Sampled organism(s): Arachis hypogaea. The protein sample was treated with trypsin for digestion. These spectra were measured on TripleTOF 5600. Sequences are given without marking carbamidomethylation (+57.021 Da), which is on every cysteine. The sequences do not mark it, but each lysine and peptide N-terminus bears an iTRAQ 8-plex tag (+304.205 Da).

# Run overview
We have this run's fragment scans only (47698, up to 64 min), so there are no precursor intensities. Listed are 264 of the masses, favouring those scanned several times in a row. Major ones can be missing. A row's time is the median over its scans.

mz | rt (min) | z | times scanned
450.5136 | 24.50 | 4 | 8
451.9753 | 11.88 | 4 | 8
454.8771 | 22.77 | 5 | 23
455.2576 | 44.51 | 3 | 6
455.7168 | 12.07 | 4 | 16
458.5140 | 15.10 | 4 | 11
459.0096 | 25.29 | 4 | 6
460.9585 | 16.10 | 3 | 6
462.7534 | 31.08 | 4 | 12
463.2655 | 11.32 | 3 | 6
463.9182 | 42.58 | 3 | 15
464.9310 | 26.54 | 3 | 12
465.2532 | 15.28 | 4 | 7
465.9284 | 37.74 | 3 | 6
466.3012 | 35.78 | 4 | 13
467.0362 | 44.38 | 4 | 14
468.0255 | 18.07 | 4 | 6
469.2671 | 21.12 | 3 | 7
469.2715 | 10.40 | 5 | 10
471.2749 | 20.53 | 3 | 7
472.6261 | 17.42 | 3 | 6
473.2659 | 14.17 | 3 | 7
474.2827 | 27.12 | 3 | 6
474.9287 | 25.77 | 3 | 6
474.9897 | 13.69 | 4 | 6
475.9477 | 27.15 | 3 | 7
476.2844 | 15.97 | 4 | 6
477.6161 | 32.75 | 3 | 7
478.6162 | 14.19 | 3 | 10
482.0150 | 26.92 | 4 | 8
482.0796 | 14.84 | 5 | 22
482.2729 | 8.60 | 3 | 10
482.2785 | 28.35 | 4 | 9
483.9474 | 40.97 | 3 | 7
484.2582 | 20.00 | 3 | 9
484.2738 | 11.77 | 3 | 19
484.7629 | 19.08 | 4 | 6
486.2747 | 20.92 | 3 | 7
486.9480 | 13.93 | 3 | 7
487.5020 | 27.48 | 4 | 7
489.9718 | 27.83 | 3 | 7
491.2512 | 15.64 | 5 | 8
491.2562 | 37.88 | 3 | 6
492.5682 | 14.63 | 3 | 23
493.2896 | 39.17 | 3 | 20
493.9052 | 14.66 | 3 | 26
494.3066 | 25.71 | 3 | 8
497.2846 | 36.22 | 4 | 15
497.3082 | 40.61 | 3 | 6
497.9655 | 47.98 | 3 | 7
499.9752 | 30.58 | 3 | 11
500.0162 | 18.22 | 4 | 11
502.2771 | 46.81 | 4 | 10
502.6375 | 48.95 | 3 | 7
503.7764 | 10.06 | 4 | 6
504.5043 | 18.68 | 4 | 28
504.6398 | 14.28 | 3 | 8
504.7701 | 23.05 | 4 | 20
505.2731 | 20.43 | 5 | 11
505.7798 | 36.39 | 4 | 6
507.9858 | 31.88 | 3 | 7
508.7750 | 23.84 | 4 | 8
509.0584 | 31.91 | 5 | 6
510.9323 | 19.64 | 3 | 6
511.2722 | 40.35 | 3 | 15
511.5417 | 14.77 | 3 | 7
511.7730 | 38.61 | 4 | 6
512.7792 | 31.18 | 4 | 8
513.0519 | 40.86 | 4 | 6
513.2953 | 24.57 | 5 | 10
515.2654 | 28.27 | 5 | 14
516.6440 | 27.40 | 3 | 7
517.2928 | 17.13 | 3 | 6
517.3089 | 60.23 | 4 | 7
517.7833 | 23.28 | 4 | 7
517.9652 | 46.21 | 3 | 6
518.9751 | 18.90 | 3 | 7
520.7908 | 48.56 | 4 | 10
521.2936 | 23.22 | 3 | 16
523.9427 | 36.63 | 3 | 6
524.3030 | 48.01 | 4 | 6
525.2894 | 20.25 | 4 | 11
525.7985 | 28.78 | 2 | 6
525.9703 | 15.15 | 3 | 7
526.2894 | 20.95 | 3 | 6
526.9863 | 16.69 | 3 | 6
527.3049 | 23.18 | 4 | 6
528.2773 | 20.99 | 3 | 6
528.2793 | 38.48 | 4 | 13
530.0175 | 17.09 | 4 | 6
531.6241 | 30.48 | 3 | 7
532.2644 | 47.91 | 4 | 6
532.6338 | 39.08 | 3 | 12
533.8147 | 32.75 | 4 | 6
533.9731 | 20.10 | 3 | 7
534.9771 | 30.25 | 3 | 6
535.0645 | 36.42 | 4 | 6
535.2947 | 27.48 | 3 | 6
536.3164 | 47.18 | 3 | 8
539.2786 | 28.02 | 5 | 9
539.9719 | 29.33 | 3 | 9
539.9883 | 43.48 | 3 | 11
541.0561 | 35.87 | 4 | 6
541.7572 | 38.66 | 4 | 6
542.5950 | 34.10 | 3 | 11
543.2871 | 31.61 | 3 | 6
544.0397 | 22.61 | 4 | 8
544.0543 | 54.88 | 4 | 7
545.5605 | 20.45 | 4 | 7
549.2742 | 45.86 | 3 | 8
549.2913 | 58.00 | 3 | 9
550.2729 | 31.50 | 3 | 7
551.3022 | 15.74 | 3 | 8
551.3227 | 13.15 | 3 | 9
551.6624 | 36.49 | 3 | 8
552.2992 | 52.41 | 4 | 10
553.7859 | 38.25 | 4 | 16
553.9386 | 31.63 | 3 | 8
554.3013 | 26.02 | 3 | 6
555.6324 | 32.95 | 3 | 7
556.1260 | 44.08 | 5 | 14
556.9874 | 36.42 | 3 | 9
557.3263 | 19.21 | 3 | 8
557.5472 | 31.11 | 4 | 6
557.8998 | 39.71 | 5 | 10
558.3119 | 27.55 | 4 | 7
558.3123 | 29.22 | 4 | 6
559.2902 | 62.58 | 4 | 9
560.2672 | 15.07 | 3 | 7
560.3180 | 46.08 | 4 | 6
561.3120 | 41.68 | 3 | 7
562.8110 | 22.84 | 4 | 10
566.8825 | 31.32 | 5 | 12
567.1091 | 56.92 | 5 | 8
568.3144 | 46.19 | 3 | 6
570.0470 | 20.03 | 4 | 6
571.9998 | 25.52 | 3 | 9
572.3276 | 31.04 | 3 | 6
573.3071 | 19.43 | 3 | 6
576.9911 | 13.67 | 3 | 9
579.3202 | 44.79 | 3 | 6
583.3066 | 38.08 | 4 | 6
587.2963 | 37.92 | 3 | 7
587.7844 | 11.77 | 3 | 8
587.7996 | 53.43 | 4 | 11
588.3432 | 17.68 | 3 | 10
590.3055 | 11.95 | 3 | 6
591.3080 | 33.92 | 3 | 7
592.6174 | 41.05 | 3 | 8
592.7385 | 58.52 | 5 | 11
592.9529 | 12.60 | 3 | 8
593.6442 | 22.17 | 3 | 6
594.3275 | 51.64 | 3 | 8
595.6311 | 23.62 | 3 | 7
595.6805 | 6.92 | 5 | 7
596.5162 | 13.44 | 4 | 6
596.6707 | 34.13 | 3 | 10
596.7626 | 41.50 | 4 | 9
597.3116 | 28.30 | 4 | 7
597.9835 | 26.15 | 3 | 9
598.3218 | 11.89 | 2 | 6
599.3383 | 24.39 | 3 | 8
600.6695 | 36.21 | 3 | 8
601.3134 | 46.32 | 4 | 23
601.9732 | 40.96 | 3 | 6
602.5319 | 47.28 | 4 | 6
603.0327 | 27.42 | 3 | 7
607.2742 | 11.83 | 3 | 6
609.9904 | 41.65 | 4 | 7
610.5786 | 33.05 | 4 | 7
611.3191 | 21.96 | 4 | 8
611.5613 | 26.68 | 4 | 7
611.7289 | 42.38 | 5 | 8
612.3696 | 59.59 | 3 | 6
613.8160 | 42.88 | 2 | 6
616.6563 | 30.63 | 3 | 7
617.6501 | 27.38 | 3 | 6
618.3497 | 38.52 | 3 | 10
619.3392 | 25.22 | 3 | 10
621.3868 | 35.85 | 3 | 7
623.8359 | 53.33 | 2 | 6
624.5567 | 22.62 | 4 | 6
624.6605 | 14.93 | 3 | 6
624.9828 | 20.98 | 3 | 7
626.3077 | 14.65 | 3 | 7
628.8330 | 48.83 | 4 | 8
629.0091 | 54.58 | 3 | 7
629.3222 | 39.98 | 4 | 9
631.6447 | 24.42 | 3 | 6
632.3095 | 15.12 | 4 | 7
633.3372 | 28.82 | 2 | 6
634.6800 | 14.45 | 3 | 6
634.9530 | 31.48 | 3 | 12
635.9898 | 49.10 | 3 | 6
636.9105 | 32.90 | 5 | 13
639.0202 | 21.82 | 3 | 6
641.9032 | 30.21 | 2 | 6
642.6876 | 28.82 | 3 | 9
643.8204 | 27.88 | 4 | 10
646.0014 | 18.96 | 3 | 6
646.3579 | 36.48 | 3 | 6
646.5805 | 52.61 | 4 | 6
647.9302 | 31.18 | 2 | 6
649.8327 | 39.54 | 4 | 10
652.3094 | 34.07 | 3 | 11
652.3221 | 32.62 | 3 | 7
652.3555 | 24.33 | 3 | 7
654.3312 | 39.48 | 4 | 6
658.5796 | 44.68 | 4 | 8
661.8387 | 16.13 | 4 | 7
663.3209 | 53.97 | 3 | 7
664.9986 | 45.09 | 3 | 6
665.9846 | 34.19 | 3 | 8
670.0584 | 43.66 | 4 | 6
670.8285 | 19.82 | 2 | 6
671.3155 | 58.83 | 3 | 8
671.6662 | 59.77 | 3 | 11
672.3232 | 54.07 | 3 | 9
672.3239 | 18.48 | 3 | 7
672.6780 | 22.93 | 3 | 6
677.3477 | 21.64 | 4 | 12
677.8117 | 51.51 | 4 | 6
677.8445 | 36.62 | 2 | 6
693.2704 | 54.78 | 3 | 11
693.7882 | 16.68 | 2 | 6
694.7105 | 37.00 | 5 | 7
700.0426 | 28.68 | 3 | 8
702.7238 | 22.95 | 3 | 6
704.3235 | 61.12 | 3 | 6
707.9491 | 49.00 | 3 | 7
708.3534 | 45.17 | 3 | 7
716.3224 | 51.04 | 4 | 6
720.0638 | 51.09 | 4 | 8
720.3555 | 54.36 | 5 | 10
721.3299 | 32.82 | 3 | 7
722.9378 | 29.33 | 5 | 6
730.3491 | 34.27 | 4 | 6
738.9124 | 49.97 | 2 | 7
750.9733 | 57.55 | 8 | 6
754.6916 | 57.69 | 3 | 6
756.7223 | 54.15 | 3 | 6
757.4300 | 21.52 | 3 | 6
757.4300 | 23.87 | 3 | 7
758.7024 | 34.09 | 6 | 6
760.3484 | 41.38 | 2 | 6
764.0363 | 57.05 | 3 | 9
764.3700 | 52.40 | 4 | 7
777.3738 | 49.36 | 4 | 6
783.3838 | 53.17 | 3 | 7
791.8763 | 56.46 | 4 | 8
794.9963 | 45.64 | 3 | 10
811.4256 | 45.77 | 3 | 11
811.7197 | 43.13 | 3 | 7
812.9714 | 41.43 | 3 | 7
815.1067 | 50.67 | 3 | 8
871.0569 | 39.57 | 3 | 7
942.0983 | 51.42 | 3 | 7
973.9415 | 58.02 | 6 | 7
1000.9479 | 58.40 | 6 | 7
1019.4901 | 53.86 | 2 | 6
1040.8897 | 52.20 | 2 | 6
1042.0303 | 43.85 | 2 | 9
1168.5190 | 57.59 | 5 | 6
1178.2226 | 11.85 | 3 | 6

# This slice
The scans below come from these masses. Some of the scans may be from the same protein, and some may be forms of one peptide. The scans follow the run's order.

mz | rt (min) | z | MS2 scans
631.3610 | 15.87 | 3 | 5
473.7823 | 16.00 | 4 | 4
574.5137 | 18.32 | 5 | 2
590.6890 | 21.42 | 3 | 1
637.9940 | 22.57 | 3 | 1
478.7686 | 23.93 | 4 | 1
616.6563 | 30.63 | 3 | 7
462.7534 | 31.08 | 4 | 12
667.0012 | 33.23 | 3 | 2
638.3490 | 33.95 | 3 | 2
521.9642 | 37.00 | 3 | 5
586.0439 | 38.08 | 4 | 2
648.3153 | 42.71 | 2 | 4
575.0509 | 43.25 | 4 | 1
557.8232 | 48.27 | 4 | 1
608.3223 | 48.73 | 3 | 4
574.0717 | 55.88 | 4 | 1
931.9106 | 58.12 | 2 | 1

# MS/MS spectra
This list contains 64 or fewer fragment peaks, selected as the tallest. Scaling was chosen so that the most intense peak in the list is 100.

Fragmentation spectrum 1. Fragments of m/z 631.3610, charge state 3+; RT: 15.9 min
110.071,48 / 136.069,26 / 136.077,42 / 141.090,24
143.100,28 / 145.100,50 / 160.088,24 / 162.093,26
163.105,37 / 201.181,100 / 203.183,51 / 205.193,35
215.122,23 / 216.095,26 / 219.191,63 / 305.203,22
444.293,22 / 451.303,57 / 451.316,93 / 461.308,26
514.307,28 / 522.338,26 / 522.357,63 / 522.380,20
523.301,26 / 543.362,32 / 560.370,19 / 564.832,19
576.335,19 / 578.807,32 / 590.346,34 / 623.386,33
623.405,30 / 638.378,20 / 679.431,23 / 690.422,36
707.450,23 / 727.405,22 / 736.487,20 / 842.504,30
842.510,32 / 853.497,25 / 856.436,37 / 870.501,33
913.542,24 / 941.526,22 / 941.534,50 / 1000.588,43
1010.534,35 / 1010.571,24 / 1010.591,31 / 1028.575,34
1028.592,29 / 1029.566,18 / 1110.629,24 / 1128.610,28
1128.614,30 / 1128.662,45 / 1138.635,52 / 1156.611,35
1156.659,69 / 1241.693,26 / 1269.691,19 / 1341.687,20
Fragment matches: {"y1 +K": 451.316, "y2 +A": 522.357, "y3 +T": 623.405, "y4 +L": 736.487, "b1 +R": 461.308, "b2 +V": 560.370, "b3 +F": 707.450, "b4 +Y": 870.501, "b5 +A": 941.534, "b6 +S": 1028.575, "b7 +Q": 1156.659, "b7^2": 578.807, "b8 +L": 1269.691, "b2-NH3": 543.362, "b3-NH3": 690.422, "b4-NH3": 853.497, "b6-H2O": 1010.571, "b7-H2O": 1138.635, "a3": 679.431, "a4": 842.510, "a5": 913.542, "a6": 1000.588, "Imm-Y": 136.077, "b6+i": 1029.566}
Putative IDs:
* RVFYASQLTAK (prob. 99%)
Source protein: Tr-type G domain-containing protein (Ahy_B08g091358, A0A444Y212)

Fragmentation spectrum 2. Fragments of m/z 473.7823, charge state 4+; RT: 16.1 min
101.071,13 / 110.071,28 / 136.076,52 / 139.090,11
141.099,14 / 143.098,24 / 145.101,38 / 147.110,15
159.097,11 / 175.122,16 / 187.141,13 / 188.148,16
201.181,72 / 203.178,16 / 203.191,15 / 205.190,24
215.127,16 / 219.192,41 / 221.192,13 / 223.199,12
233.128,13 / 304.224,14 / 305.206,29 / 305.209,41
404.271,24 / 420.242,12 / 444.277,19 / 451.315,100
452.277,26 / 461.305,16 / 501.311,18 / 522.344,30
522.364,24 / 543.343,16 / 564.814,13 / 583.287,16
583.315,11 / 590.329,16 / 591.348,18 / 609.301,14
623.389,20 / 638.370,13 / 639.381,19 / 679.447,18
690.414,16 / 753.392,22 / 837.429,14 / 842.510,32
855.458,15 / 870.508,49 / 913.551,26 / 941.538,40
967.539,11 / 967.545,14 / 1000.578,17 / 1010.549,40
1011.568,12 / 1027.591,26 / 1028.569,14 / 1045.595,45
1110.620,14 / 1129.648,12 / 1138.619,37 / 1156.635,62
The same neutral mass as scan 1, at another charge and at about the same time. The peaks in common include scan 1's b1, b4, b5, b6, b7, y1 and y2.
Fragment matches: {"y1 +K": 451.315, "y2 +A": 522.364, "y3 +T": 623.389, "b1 +R": 461.305, "b4 +VFY": 870.508, "b5 +A": 941.538, "b6 +S": 1028.569, "b7 +Q": 1156.635, "b2-NH3": 543.343, "b3-NH3": 690.414, "b6-H2O": 1010.549, "b6-NH3": 1011.568, "b7-H2O": 1138.619, "a3": 679.447, "a4": 842.510, "a5": 913.551, "a6": 1000.578, "Imm-Q": 101.071, "Imm-Y": 136.076, "intact tag": 305.209}
Putative IDs:
* RVFYASQLTAK (prob. 99%)
Source protein: Tr-type G domain-containing protein (Ahy_B08g091358, A0A444Y212)

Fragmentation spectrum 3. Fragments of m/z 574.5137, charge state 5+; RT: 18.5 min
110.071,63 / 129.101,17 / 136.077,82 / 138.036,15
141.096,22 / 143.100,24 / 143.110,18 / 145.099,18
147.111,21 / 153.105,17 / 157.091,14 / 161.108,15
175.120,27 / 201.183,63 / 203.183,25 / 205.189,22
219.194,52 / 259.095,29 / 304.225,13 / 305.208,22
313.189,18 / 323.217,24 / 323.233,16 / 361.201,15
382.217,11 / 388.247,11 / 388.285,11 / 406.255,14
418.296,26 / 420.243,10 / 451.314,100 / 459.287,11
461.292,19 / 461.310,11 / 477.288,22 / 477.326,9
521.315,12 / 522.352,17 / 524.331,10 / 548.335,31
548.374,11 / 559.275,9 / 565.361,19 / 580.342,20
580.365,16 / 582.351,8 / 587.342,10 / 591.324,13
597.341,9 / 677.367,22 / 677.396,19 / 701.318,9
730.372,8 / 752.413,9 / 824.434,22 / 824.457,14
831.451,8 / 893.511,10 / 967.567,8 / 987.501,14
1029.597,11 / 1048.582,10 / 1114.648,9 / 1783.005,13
Fragment matches: {"y1 +K": 451.314, "y2 +N": 565.361, "y8^3": 524.331, "y10 +PD": 1783.005, "b1 +T": 406.255, "b2 +A": 477.288, "b3 +A": 548.335, "b4 +E": 677.367, "b5 +F": 824.434, "b6 +Y": 987.501, "b2-H2O": 459.287, "int PKPEH": 893.511, "Imm-H": 110.071, "Imm-Y": 136.077, "intact tag": 305.208}
Putative IDs:
* TAAEFYVPDPKPEHINK (prob. 99%)
Source protein: rhamnogalacturonan endolyase (Ahy_A08g038596, A0A445BU56)

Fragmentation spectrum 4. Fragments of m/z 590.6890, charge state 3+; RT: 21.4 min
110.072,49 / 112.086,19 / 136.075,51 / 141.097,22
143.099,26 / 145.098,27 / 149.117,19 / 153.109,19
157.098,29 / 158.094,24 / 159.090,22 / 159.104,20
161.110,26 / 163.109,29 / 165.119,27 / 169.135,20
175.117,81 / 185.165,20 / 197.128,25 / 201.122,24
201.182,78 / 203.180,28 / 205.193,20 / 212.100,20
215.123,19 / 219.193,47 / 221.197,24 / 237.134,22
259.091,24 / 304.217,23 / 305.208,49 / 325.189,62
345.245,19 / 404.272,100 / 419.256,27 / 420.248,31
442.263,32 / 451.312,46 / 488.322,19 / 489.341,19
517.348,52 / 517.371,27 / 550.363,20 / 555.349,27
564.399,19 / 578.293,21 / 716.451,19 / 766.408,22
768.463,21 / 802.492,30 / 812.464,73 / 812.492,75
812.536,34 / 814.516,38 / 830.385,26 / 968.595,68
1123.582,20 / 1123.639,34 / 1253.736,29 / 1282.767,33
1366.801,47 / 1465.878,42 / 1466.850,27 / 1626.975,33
Fragment matches: {"y1 +R": 175.117, "y4 +ITV": 488.322, "y7 +PVQ": 812.492, "y8 +R": 968.595, "y11 +LGD": 1253.736, "y12 +I": 1366.801, "b1 +V": 404.272, "b2 +I": 517.371, "b5 +LGD": 802.492, "b9": 1282.767, "y1-NH3": 158.094, "int PVQ": 325.189, "int VQIT": 442.263, "Imm-R-NH3": 112.086, "intact tag": 305.208}
Putative IDs:
* VILGDRPVQITVR (prob. 99%)
Source protein: TraB domain-containing protein (Ahy_A03g015524, A0A445E0M5)

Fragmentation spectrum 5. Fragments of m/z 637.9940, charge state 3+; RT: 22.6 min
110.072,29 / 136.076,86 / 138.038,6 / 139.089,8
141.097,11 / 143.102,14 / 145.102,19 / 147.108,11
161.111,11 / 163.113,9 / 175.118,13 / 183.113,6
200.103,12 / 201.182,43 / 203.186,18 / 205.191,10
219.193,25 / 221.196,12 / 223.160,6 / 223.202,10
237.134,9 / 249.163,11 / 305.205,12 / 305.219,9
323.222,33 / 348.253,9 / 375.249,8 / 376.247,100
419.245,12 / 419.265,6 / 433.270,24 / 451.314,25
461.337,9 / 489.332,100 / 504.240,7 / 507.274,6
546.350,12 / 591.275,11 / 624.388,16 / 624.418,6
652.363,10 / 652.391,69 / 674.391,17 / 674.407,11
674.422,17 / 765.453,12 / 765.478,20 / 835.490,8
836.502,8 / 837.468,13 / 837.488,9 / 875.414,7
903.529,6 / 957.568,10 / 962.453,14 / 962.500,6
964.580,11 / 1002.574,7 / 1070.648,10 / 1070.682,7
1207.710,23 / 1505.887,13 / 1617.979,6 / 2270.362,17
Fragment matches: {"y1 +R": 175.118, "y5": 504.240, "y6 +S": 591.275, "y9 +GNI": 875.414, "y10 +S": 962.453, "b1 +A": 376.247, "b2 +G": 433.270, "b3 +L": 546.350, "b4 +Q": 674.407, "b5 +Y": 837.468, "a1": 348.253, "Imm-Y": 136.076, "intact tag": 305.205}
Putative IDs:
* AGLQYLSGNISGSNAR (prob. 99%)
Source protein: Translation initiation factor eIF2B subunit delta (Ahy_Scaffold8g108476, A0A444WNB4)

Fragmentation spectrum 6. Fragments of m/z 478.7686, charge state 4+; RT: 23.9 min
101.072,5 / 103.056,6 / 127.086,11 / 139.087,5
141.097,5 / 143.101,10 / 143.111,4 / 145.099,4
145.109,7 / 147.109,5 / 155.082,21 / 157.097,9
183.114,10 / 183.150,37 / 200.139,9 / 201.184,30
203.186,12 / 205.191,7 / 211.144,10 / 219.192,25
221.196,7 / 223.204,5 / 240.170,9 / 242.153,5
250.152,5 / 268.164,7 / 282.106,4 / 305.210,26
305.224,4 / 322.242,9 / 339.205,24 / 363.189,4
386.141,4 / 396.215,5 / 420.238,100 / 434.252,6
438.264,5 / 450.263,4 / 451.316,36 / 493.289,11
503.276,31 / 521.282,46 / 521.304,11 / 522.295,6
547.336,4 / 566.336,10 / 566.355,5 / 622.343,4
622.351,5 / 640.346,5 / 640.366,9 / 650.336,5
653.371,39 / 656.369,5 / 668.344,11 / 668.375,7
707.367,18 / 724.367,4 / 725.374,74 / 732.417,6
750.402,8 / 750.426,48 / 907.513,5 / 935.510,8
Fragment matches: {"y1 +K": 451.316, "y3 +SD": 653.371, "y4 +P": 750.426, "b1 +D": 420.238, "b2 +T": 521.282, "b4 +FG": 725.374, "b6 +PI": 935.510, "y4-H2O": 732.417, "b2-H2O": 503.276, "b3-H2O": 650.336, "b4-H2O": 707.367, "a2": 493.289, "a6": 907.513, "int GP-CO": 127.086, "int GP": 155.082, "int PI-CO": 183.150, "int PI": 211.144, "int IQ": 242.153, "int GPI": 268.164, "int PIQ": 339.205, "int PIQV": 438.264, "int PIQVPS": 622.351, "Imm-Q": 101.072, "intact tag": 305.210}
Putative IDs:
* DTFGPIQVPSDK (prob. 99%)
Source protein: fumarate hydratase (Ahy_B01g053249, A0A445ARD2)

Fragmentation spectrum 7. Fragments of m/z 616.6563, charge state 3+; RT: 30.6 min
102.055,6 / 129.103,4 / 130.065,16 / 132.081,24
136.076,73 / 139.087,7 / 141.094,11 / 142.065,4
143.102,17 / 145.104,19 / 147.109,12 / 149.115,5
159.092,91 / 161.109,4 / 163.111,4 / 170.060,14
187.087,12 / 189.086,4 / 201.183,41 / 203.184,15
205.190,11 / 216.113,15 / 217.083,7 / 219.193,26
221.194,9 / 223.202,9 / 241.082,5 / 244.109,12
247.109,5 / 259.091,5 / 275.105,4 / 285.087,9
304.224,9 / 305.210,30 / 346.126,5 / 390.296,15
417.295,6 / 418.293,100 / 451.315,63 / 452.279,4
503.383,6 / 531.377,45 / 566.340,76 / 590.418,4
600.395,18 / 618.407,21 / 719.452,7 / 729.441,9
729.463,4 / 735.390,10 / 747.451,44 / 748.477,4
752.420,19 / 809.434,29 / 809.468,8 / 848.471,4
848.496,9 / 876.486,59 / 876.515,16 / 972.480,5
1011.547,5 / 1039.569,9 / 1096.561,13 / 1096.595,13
Fragment matches: {"y1 +K": 451.315, "y2 +D": 566.340, "y3 +W": 752.420, "y4 +G": 809.434, "b1 +I": 418.293, "b2 +L": 531.377, "b3 +S": 618.407, "b4 +E": 747.451, "b5 +E": 876.486, "b6 +Y": 1039.569, "b7 +G": 1096.561, "y3-NH3": 735.390, "b3-H2O": 600.395, "b4-H2O": 729.441, "a1": 390.296, "a2": 503.383, "a3": 590.418, "a4": 719.452, "a5": 848.496, "a6": 1011.547, "int SE-CO": 189.086, "int GW-CO": 216.113, "int SE": 217.083, "int EE-H2O": 241.082, "int GW": 244.109, "int EE": 259.091, "int SEE": 346.126, "Imm-E": 102.055, "Imm-Y": 136.076, "Imm-W": 159.092, "intact tag": 305.210}
Putative IDs:
* ILSEEYGWDK (prob. 99%)
Source protein: Tr-type G domain-containing protein (Ahy_B08g091358, A0A444Y212)

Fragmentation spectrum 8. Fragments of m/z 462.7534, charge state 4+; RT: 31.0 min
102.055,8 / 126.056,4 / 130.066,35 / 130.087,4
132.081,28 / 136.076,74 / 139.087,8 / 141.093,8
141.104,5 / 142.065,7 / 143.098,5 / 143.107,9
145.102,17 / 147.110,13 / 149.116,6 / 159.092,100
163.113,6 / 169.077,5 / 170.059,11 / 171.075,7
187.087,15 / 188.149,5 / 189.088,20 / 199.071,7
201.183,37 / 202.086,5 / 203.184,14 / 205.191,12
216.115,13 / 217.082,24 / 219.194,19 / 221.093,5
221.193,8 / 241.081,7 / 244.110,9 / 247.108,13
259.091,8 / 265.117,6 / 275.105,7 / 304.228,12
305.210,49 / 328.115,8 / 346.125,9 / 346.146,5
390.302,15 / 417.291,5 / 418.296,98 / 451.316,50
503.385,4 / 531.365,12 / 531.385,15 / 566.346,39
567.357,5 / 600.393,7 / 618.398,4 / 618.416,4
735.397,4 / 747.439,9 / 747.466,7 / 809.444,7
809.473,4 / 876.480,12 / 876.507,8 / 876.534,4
The same neutral mass as scan 7, at another charge and at about the same time. Recurring here: scan 7's b1, b2, b3, b4, y1, y2 and y4.
Fragment matches: {"y1 +K": 451.316, "y2 +D": 566.346, "y4 +GW": 809.444, "b1 +I": 418.296, "b2 +L": 531.385, "b3 +S": 618.416, "b4 +E": 747.466, "b5 +E": 876.507, "y3-NH3": 735.397, "b3-H2O": 600.393, "a1": 390.302, "a2": 503.385, "int SE-CO": 189.088, "int SE-H2O": 199.071, "int GW-CO": 216.115, "int SE": 217.082, "int YG": 221.093, "int EE-H2O": 241.081, "int GW": 244.110, "int EE": 259.091, "int SEE-H2O": 328.115, "int SEE": 346.125, "Imm-E": 102.055, "Imm-Y": 136.076, "Imm-W": 159.092, "intact tag": 305.210, "y2+i": 567.357}
Putative IDs:
* ILSEEYGWDK (prob. 99%)
Source protein: Tr-type G domain-containing protein (Ahy_B08g091358, A0A444Y212)

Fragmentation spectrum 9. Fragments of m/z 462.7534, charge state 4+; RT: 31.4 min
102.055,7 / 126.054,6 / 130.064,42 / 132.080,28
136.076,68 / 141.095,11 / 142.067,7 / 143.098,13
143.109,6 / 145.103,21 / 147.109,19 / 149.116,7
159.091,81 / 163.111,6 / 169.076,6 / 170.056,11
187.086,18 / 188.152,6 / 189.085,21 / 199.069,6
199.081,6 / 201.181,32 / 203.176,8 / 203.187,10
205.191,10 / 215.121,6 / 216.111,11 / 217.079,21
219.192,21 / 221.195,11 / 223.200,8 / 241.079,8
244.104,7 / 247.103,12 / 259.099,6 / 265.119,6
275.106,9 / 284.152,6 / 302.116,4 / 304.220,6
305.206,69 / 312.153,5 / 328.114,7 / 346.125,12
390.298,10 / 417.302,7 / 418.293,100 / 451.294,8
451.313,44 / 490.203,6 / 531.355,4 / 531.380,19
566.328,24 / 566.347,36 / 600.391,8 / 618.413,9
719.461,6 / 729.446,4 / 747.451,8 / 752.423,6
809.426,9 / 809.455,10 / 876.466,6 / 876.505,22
The same precursor as scan 8 and at about the same time. Recurring here: that scan's b1, b2, b3, b4, b5, y1, y2 and y4.
Fragment matches: {"y1 +K": 451.313, "y2 +D": 566.347, "y3 +W": 752.423, "y4 +G": 809.455, "b1 +I": 418.293, "b2 +L": 531.380, "b3 +S": 618.413, "b4 +E": 747.451, "b5 +E": 876.505, "b3-H2O": 600.391, "b4-H2O": 729.446, "a1": 390.298, "a4": 719.461, "int SE-CO": 189.085, "int SE-H2O": 199.069, "int GW-CO": 216.111, "int SE": 217.079, "int GW": 244.104, "int WD": 302.116, "int SEE-H2O": 328.114, "int SEE": 346.125, "Imm-E": 102.055, "Imm-Y": 136.076, "Imm-W": 159.091}
Putative IDs:
* ILSEEYGWDK (prob. 99%)
Source protein: Tr-type G domain-containing protein (Ahy_B08g091358, A0A444Y212)

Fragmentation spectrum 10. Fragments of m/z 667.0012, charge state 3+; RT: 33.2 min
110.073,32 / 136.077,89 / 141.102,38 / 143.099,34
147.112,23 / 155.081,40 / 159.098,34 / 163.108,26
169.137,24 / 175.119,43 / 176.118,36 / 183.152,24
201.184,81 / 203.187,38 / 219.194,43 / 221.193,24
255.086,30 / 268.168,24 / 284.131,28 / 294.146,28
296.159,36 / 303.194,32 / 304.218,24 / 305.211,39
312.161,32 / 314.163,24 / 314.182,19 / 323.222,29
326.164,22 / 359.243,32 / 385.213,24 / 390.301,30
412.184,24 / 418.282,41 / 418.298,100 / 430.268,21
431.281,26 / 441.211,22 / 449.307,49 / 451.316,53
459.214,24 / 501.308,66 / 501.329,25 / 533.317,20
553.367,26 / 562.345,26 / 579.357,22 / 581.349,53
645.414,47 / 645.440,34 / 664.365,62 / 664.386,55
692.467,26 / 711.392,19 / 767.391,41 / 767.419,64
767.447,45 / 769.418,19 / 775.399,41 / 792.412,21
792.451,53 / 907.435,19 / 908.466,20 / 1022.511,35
Fragment matches: {"y1 +R": 175.119, "y3 +AI": 359.243, "y4 +A": 430.268, "y5 +A": 501.308, "y6 +Y": 664.386, "y7 +Q": 792.451, "y8 +D": 907.435, "y9 +D": 1022.511, "b1 +L": 418.298, "b2 +Y": 581.349, "b4 +EG": 767.419, "y7-NH3": 775.399, "a1": 390.301, "a2": 553.367, "int GPL": 268.168, "Imm-Y": 136.077, "intact tag": 305.211}
Putative IDs:
* LYEGPLDDQYAAAIR (prob. 99%)
Source protein: Tr-type G domain-containing protein (Ahy_B08g091358, A0A444Y212)

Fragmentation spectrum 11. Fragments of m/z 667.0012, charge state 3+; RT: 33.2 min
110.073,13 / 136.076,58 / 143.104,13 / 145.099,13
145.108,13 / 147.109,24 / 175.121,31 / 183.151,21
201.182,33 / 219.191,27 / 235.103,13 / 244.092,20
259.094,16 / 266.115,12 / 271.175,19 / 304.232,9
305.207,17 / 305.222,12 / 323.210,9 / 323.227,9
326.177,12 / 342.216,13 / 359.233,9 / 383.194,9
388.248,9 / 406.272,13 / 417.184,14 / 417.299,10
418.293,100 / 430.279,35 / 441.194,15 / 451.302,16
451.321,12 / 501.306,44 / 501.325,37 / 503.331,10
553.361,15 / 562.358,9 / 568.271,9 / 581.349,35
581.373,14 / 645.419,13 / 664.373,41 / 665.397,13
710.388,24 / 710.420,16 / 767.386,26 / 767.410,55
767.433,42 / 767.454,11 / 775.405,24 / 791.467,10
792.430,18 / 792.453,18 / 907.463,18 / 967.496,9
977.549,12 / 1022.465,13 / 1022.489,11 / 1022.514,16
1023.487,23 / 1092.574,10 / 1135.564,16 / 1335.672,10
Same precursor as scan 10 and at about the same time. Recurring here: scan 10's b2, b4, y1, y3, y4, y5, y6 and y9.
Fragment matches: {"y1 +R": 175.121, "y3 +AI": 359.233, "y4 +A": 430.279, "y5 +A": 501.306, "y6 +Y": 664.373, "y7 +Q": 792.430, "y8 +D": 907.463, "y9 +D": 1022.489, "y10 +L": 1135.564, "y10^2": 568.271, "b1 +L": 418.293, "b2 +Y": 581.349, "b3 +E": 710.388, "b4 +G": 767.433, "b6 +PL": 977.549, "b7 +D": 1092.574, "b9 +DQ": 1335.672, "y2-NH3": 271.175, "y3-NH3": 342.216, "y7-NH3": 775.405, "a2": 553.361, "int YA": 235.103, "int DQ": 244.092, "int GPLD": 383.194, "int PLDD": 441.194, "Imm-Y": 136.076, "intact tag": 305.207}
Putative IDs:
* LYEGPLDDQYAAAIR (prob. 99%)
Source protein: Tr-type G domain-containing protein (Ahy_B08g091358, A0A444Y212)

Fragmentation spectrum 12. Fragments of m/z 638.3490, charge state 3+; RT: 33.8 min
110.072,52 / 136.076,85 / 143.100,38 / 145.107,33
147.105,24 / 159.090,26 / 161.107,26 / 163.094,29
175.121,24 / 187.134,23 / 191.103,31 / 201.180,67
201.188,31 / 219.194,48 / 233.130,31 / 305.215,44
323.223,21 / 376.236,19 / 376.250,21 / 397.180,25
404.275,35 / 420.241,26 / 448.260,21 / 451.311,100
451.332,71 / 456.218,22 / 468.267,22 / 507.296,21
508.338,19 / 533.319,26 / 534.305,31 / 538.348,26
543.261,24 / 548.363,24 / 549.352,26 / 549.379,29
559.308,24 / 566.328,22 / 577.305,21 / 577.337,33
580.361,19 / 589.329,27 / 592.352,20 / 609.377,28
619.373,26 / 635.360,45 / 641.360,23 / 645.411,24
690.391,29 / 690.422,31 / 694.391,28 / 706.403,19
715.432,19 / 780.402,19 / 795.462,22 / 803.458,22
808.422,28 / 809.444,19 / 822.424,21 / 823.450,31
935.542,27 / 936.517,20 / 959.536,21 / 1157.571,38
Fragment matches: {"y1 +K": 451.311, "y2 +E": 580.361, "y3 +N": 694.391, "y4 +E": 823.450, "y5 +L": 936.517, "b1 +A": 376.250, "b3 +NS": 577.337, "b4 +I": 690.422, "b3-H2O": 559.308, "b7-H2O": 959.536, "a3": 549.352, "intact tag": 305.215}
Putative IDs:
* ANSIISSLENEK (prob. 99%)
Source protein: MAR-binding filament-like protein (Ahy_B09g094794, A0A444XCB3)

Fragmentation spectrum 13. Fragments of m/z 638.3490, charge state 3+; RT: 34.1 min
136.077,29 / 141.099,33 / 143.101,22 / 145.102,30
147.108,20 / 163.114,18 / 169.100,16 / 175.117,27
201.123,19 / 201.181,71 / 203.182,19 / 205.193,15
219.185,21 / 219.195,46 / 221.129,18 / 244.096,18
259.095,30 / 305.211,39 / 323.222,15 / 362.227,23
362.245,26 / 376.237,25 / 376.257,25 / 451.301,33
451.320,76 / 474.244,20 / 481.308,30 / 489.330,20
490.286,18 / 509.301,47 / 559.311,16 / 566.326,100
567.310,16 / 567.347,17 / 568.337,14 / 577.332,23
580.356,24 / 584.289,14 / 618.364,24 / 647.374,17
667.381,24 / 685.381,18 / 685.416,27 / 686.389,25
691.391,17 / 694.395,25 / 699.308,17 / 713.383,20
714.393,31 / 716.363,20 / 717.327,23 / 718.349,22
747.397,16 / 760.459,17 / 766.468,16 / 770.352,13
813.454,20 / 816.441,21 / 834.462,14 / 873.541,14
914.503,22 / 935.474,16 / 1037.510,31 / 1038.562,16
The same precursor as scan 12 and at about the same time. The peaks in common include scan 12's b1, b3, y1, y2 and y3.
Fragment matches: {"y1 +K": 451.320, "y2 +E": 580.356, "y3 +N": 694.395, "b1 +A": 376.257, "b2 +N": 490.286, "b3 +S": 577.332, "b3-H2O": 559.311, "intact tag": 305.211}
Putative IDs:
* ANSIISSLENEK (prob. 90%)
Source protein: MAR-binding filament-like protein (Ahy_B09g094794, A0A444XCB3)

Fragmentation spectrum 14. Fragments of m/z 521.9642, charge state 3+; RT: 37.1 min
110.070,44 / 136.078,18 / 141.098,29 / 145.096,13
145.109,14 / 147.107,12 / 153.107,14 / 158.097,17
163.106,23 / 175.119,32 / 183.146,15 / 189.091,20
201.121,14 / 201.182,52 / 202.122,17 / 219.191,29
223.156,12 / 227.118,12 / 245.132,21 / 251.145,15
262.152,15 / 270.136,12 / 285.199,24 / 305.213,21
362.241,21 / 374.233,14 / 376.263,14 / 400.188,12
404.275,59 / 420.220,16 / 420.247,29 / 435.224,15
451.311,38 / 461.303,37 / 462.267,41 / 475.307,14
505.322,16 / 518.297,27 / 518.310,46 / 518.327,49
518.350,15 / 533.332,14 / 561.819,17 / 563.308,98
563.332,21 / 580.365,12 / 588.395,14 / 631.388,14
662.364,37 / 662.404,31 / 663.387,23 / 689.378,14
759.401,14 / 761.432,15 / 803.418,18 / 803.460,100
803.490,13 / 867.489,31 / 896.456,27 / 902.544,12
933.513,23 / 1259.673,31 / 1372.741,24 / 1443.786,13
Fragment matches: {"y1 +R": 175.119, "y2 +S": 262.152, "y4 +SL": 462.267, "y5 +T": 563.308, "y6 +V": 662.364, "y7 +V": 761.432, "y9 +GD": 933.513, "b1 +V": 404.275, "b2 +G": 461.303, "b3 +G": 518.327, "b4 +L": 631.388, "b6 +GD": 803.460, "b7 +V": 902.544, "y1-NH3": 158.097, "y2-NH3": 245.132, "intact tag": 305.213}
Putative IDs:
* VGGLGDVVTSLSR (prob. 99%)
Source protein: starch synthase (Ahy_B04g069451, A0A444ZCN6)

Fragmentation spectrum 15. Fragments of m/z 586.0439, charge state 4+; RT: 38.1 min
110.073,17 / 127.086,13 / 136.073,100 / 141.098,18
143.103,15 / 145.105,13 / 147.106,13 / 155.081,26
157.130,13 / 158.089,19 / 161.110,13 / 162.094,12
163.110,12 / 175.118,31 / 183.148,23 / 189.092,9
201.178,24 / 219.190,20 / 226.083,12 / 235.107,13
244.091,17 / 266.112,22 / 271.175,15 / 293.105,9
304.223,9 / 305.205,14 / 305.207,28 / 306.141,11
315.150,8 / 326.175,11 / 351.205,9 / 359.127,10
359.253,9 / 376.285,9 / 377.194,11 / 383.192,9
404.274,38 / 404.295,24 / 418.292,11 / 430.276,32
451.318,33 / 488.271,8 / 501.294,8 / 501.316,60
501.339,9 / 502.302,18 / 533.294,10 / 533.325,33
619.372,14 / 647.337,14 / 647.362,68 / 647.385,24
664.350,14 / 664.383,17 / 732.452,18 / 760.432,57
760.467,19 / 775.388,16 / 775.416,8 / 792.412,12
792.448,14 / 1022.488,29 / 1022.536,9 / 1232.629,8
Compared with scan 10, this peptide measures about 342.16 Da heavier. Shared peaks include scan 10's y1, y4, y5, y6, y7 and y9. Shifted by that mass: that scan's b1 to 760.467 (b4 here).
Fragment matches: {"y1 +R": 175.118, "y3 +AI": 359.253, "y4 +A": 430.276, "y5 +A": 501.316, "y6 +Y": 664.383, "y7 +Q": 792.448, "y9 +DD": 1022.488, "y11 +PL": 1232.629, "b1 +V": 404.274, "b2 +E": 533.325, "b3 +N": 647.362, "b4 +L": 760.467, "y1-NH3": 158.089, "y2-NH3": 271.175, "y7-NH3": 775.416, "a1": 376.285, "a3": 619.372, "a4": 732.452, "int GP-CO": 127.086, "int GP": 155.081, "int EN-H2O": 226.083, "int YA": 235.107, "int EN": 244.091, "int YAA": 306.141, "int PLD": 326.175, "int GPLD": 383.192, "Imm-Y": 136.073}
Putative IDs:
* VENLYEGPLDDQYAAAIR (prob. 99%)
Source protein: Tr-type G domain-containing protein (Ahy_B08g091358, A0A444Y212)

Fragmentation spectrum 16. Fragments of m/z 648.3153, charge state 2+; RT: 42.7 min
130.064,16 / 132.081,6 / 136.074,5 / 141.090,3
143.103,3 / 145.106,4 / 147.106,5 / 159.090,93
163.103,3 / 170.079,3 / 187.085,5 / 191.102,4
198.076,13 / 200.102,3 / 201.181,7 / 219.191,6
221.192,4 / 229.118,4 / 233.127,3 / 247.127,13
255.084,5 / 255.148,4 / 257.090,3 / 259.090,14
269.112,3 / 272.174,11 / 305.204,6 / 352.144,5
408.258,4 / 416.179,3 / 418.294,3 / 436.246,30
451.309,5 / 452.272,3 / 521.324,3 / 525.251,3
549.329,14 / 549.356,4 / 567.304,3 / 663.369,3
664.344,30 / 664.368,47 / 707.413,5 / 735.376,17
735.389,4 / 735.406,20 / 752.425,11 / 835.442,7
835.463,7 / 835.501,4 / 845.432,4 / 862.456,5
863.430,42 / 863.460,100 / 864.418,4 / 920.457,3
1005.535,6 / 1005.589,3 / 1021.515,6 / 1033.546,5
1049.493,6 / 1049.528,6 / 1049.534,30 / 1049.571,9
Fragment matches: {"y2 +ID": 247.127, "b1 +M": 436.246, "b2 +L": 549.329, "b3 +D": 664.368, "b4 +A": 735.406, "b5 +Q": 863.460, "b6 +W": 1049.534, "y2-H2O": 229.118, "b5-H2O": 845.432, "a1": 408.258, "a2": 521.324, "a4": 707.413, "a5": 835.463, "int AQ": 200.102, "Imm-W": 159.090}
Putative IDs:
* MLDAQWID (prob. 99%)
Source protein: Prolyl endopeptidase (Ahy_A07g034786, A0A445CCQ1)

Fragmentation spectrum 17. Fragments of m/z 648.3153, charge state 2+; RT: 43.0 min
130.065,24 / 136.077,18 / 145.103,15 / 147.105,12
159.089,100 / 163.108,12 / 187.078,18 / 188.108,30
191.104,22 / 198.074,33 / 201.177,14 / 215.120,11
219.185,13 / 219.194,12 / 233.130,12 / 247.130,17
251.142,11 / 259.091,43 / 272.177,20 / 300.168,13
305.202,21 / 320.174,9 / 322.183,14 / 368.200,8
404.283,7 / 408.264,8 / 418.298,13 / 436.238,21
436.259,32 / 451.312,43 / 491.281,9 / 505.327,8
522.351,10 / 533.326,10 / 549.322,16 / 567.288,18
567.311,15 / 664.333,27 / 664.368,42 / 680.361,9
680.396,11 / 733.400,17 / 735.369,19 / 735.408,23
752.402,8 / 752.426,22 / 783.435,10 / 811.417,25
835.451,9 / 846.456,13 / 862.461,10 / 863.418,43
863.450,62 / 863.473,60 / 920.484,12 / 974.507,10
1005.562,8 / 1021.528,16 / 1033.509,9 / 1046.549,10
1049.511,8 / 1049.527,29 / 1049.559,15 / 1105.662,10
The same precursor as scan 16 and at about the same time. Recurring here: that scan's b2, b3, b4, b5, b6 and y2.
Fragment matches: {"y2 +ID": 247.130, "b1 +M": 436.259, "b2 +L": 549.322, "b3 +D": 664.368, "b4 +A": 735.408, "b5 +Q": 863.450, "b6 +W": 1049.527, "b5-NH3": 846.456, "a1": 408.264, "Imm-W": 159.089}
Putative IDs:
* MLDAQWID (prob. 99%)
Source protein: Prolyl endopeptidase (Ahy_A07g034786, A0A445CCQ1)

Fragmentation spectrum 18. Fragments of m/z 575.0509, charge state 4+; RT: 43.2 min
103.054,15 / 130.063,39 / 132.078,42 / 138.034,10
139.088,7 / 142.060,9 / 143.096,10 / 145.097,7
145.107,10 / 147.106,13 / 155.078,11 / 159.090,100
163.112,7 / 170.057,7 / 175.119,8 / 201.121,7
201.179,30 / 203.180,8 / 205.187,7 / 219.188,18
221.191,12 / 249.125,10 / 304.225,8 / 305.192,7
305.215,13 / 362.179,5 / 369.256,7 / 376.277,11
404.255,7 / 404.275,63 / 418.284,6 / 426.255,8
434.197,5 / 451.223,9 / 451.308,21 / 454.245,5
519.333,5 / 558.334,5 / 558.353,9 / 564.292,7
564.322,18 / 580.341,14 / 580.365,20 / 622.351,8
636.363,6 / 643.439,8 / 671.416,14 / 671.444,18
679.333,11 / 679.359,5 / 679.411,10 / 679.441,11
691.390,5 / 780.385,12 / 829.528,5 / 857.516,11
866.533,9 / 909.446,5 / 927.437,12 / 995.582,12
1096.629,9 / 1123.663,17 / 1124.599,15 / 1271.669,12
Fragment matches: {"y1 +R": 175.119, "y3 +FE": 451.223, "y4 +I": 564.322, "y5 +D": 679.333, "y6 +T": 780.385, "y7 +F": 927.437, "b1^2 +K": 369.256, "b2 +E": 866.533, "b3 +E": 995.582, "b4 +E": 1124.599, "b5 +F": 1271.669, "b5^2": 636.363, "y3-NH3": 434.197, "y7-H2O": 909.446, "a4": 1096.629}
Putative IDs:
* KEEEFVFTDIFER (prob. 99%)
Source protein: Puromycin-sensitive aminopeptidase (Ahy_A03g012627, A0A445DU18)

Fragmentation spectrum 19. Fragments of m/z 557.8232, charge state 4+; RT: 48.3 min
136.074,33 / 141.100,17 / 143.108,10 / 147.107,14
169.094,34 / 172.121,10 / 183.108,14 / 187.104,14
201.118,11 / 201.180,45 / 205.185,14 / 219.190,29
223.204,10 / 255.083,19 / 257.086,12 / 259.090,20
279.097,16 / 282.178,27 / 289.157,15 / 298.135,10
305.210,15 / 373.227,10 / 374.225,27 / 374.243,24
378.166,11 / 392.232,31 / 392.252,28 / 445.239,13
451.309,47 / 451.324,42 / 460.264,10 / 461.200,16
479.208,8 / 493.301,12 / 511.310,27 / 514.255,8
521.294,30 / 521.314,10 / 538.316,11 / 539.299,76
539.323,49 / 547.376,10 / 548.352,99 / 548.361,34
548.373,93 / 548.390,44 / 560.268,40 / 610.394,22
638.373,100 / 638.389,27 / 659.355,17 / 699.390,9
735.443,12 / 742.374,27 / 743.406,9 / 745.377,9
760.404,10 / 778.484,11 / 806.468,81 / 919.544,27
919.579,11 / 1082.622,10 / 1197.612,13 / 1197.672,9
Fragment matches: {"y1 +K": 451.324, "y2 +P": 548.373, "b1 +S": 392.252, "b2 +F": 539.323, "b3 +V": 638.389, "b4 +P": 735.443, "b5 +A": 806.468, "b6 +I": 919.544, "b7 +Y": 1082.622, "b8 +D": 1197.672, "b2-H2O": 521.294, "a2": 511.310, "a3": 610.394, "a5": 778.484, "int YDV": 378.166, "int PAIYDV": 659.355, "Imm-Y": 136.074}
Putative IDs:
* SFVPAIYDVTVAIPK (prob. 99%)
Source protein: 1-acylglycerol-3-phosphate O-acyltransferase (Ahy_B06g080205, A0A444YHI0)

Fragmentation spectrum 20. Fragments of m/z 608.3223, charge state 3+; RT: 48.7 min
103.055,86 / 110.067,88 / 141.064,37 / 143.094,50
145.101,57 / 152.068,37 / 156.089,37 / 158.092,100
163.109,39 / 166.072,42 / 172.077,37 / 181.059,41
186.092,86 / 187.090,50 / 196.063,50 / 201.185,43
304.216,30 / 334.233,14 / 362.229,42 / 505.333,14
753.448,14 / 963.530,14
Fragment matches: no assignments
Putative IDs: no reliable match

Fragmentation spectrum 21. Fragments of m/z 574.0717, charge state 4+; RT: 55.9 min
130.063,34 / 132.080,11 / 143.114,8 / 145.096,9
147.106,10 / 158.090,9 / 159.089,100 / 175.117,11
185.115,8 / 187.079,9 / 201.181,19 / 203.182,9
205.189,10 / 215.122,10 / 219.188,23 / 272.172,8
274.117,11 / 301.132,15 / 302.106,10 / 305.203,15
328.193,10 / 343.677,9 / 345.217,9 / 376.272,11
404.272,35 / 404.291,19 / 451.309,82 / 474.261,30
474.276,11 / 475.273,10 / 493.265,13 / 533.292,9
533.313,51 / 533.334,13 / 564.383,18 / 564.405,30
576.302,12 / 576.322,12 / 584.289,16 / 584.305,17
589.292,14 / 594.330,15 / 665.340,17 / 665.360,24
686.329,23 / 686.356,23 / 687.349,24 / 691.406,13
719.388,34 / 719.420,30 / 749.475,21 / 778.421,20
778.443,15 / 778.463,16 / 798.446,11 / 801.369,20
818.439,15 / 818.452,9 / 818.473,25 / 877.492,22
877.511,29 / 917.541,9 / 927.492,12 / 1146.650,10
Fragment matches: {"y1 +K": 451.309, "y2 +I": 564.405, "y4 +NA": 749.475, "b1 +V": 404.272, "b2 +E": 533.313, "b3 +W": 719.388, "b4 +V": 818.473, "b5 +V": 917.541, "a1": 376.272, "a3": 691.406, "Imm-W": 159.089, "intact tag": 305.203}
Putative IDs:
* VEWVVLDWNVNAIK (prob. 99%)
Source protein: N-acetyltransferase domain-containing protein (Ahy_A10g050191, A0A445B8S4)
Looks chimeric with: GMTALVWLGSAVDPDEGIR, 4+, precursor 573.54. Ions: y1 175.117, y3 345.217, y4 474.261, b2 493.265, y5 589.292, b4 665.340, y6 686.329, b5 778.421, y7 801.369, b6 877.492

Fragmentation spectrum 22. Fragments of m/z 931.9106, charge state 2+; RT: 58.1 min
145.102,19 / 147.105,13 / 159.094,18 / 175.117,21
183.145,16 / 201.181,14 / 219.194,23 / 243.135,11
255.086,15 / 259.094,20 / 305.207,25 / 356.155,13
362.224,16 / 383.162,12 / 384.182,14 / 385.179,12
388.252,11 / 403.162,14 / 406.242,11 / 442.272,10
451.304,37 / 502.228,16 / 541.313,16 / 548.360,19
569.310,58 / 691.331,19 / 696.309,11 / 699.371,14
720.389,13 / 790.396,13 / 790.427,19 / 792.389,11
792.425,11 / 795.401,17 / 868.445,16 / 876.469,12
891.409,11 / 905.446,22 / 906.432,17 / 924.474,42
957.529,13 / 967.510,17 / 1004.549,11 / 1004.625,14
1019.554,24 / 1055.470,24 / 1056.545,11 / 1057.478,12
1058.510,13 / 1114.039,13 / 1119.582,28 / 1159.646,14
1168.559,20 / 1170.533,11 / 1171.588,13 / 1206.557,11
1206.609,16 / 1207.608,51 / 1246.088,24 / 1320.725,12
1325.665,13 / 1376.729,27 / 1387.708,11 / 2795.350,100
Fragment matches: no assignments
Putative IDs: no peptide assigned

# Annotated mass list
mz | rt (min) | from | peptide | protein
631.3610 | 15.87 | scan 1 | RVFYASQLTAK | Tr-type G domain-containing protein (A0A444Y212)
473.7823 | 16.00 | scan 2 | RVFYASQLTAK | Tr-type G domain-containing protein (A0A444Y212)
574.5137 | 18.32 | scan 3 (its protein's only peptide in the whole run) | TAAEFYVPDPKPEHINK | rhamnogalacturonan endolyase (A0A445BU56) (rests on one peptide)
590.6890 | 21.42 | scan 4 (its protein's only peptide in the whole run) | VILGDRPVQITVR | TraB domain-containing protein (A0A445E0M5) (rests on one peptide)
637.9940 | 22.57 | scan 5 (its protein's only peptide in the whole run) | AGLQYLSGNISGSNAR | Translation initiation factor eIF2B subunit delta (A0A444WNB4) (rests on one peptide)
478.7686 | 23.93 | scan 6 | DTFGPIQVPSDK | fumarate hydratase (A0A445ARD2)
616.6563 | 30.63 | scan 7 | ILSEEYGWDK | Tr-type G domain-containing protein (A0A444Y212)
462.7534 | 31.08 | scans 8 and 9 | ILSEEYGWDK | Tr-type G domain-containing protein (A0A444Y212)
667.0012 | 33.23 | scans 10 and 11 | LYEGPLDDQYAAAIR | Tr-type G domain-containing protein (A0A444Y212)
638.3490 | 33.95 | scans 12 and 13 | ANSIISSLENEK | MAR-binding filament-like protein (A0A444XCB3)
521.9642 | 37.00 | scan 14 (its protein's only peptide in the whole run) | VGGLGDVVTSLSR | starch synthase (A0A444ZCN6) (rests on one peptide)
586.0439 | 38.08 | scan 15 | VENLYEGPLDDQYAAAIR | Tr-type G domain-containing protein (A0A444Y212)
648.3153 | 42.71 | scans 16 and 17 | MLDAQWID | Prolyl endopeptidase (A0A445CCQ1)
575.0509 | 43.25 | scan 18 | KEEEFVFTDIFER | Puromycin-sensitive aminopeptidase (A0A445DU18)
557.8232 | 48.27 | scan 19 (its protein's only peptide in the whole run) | SFVPAIYDVTVAIPK | 1-acylglycerol-3-phosphate O-acyltransferase (A0A444YHI0) (rests on one peptide)
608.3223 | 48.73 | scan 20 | unknown | -
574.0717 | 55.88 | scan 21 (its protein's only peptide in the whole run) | VEWVVLDWNVNAIK | N-acetyltransferase domain-containing protein (A0A445B8S4) (rests on one peptide)
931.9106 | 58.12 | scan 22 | unknown | -

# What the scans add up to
- Scans 1, 2, 7, 8, 9, 10, 11 and 15: 4 peptides of Tr-type G domain-containing protein (Ahy_B08g091358, A0A444Y212). These scans cover residues 480-497, 748-757 and 841-851 of its 972 residues.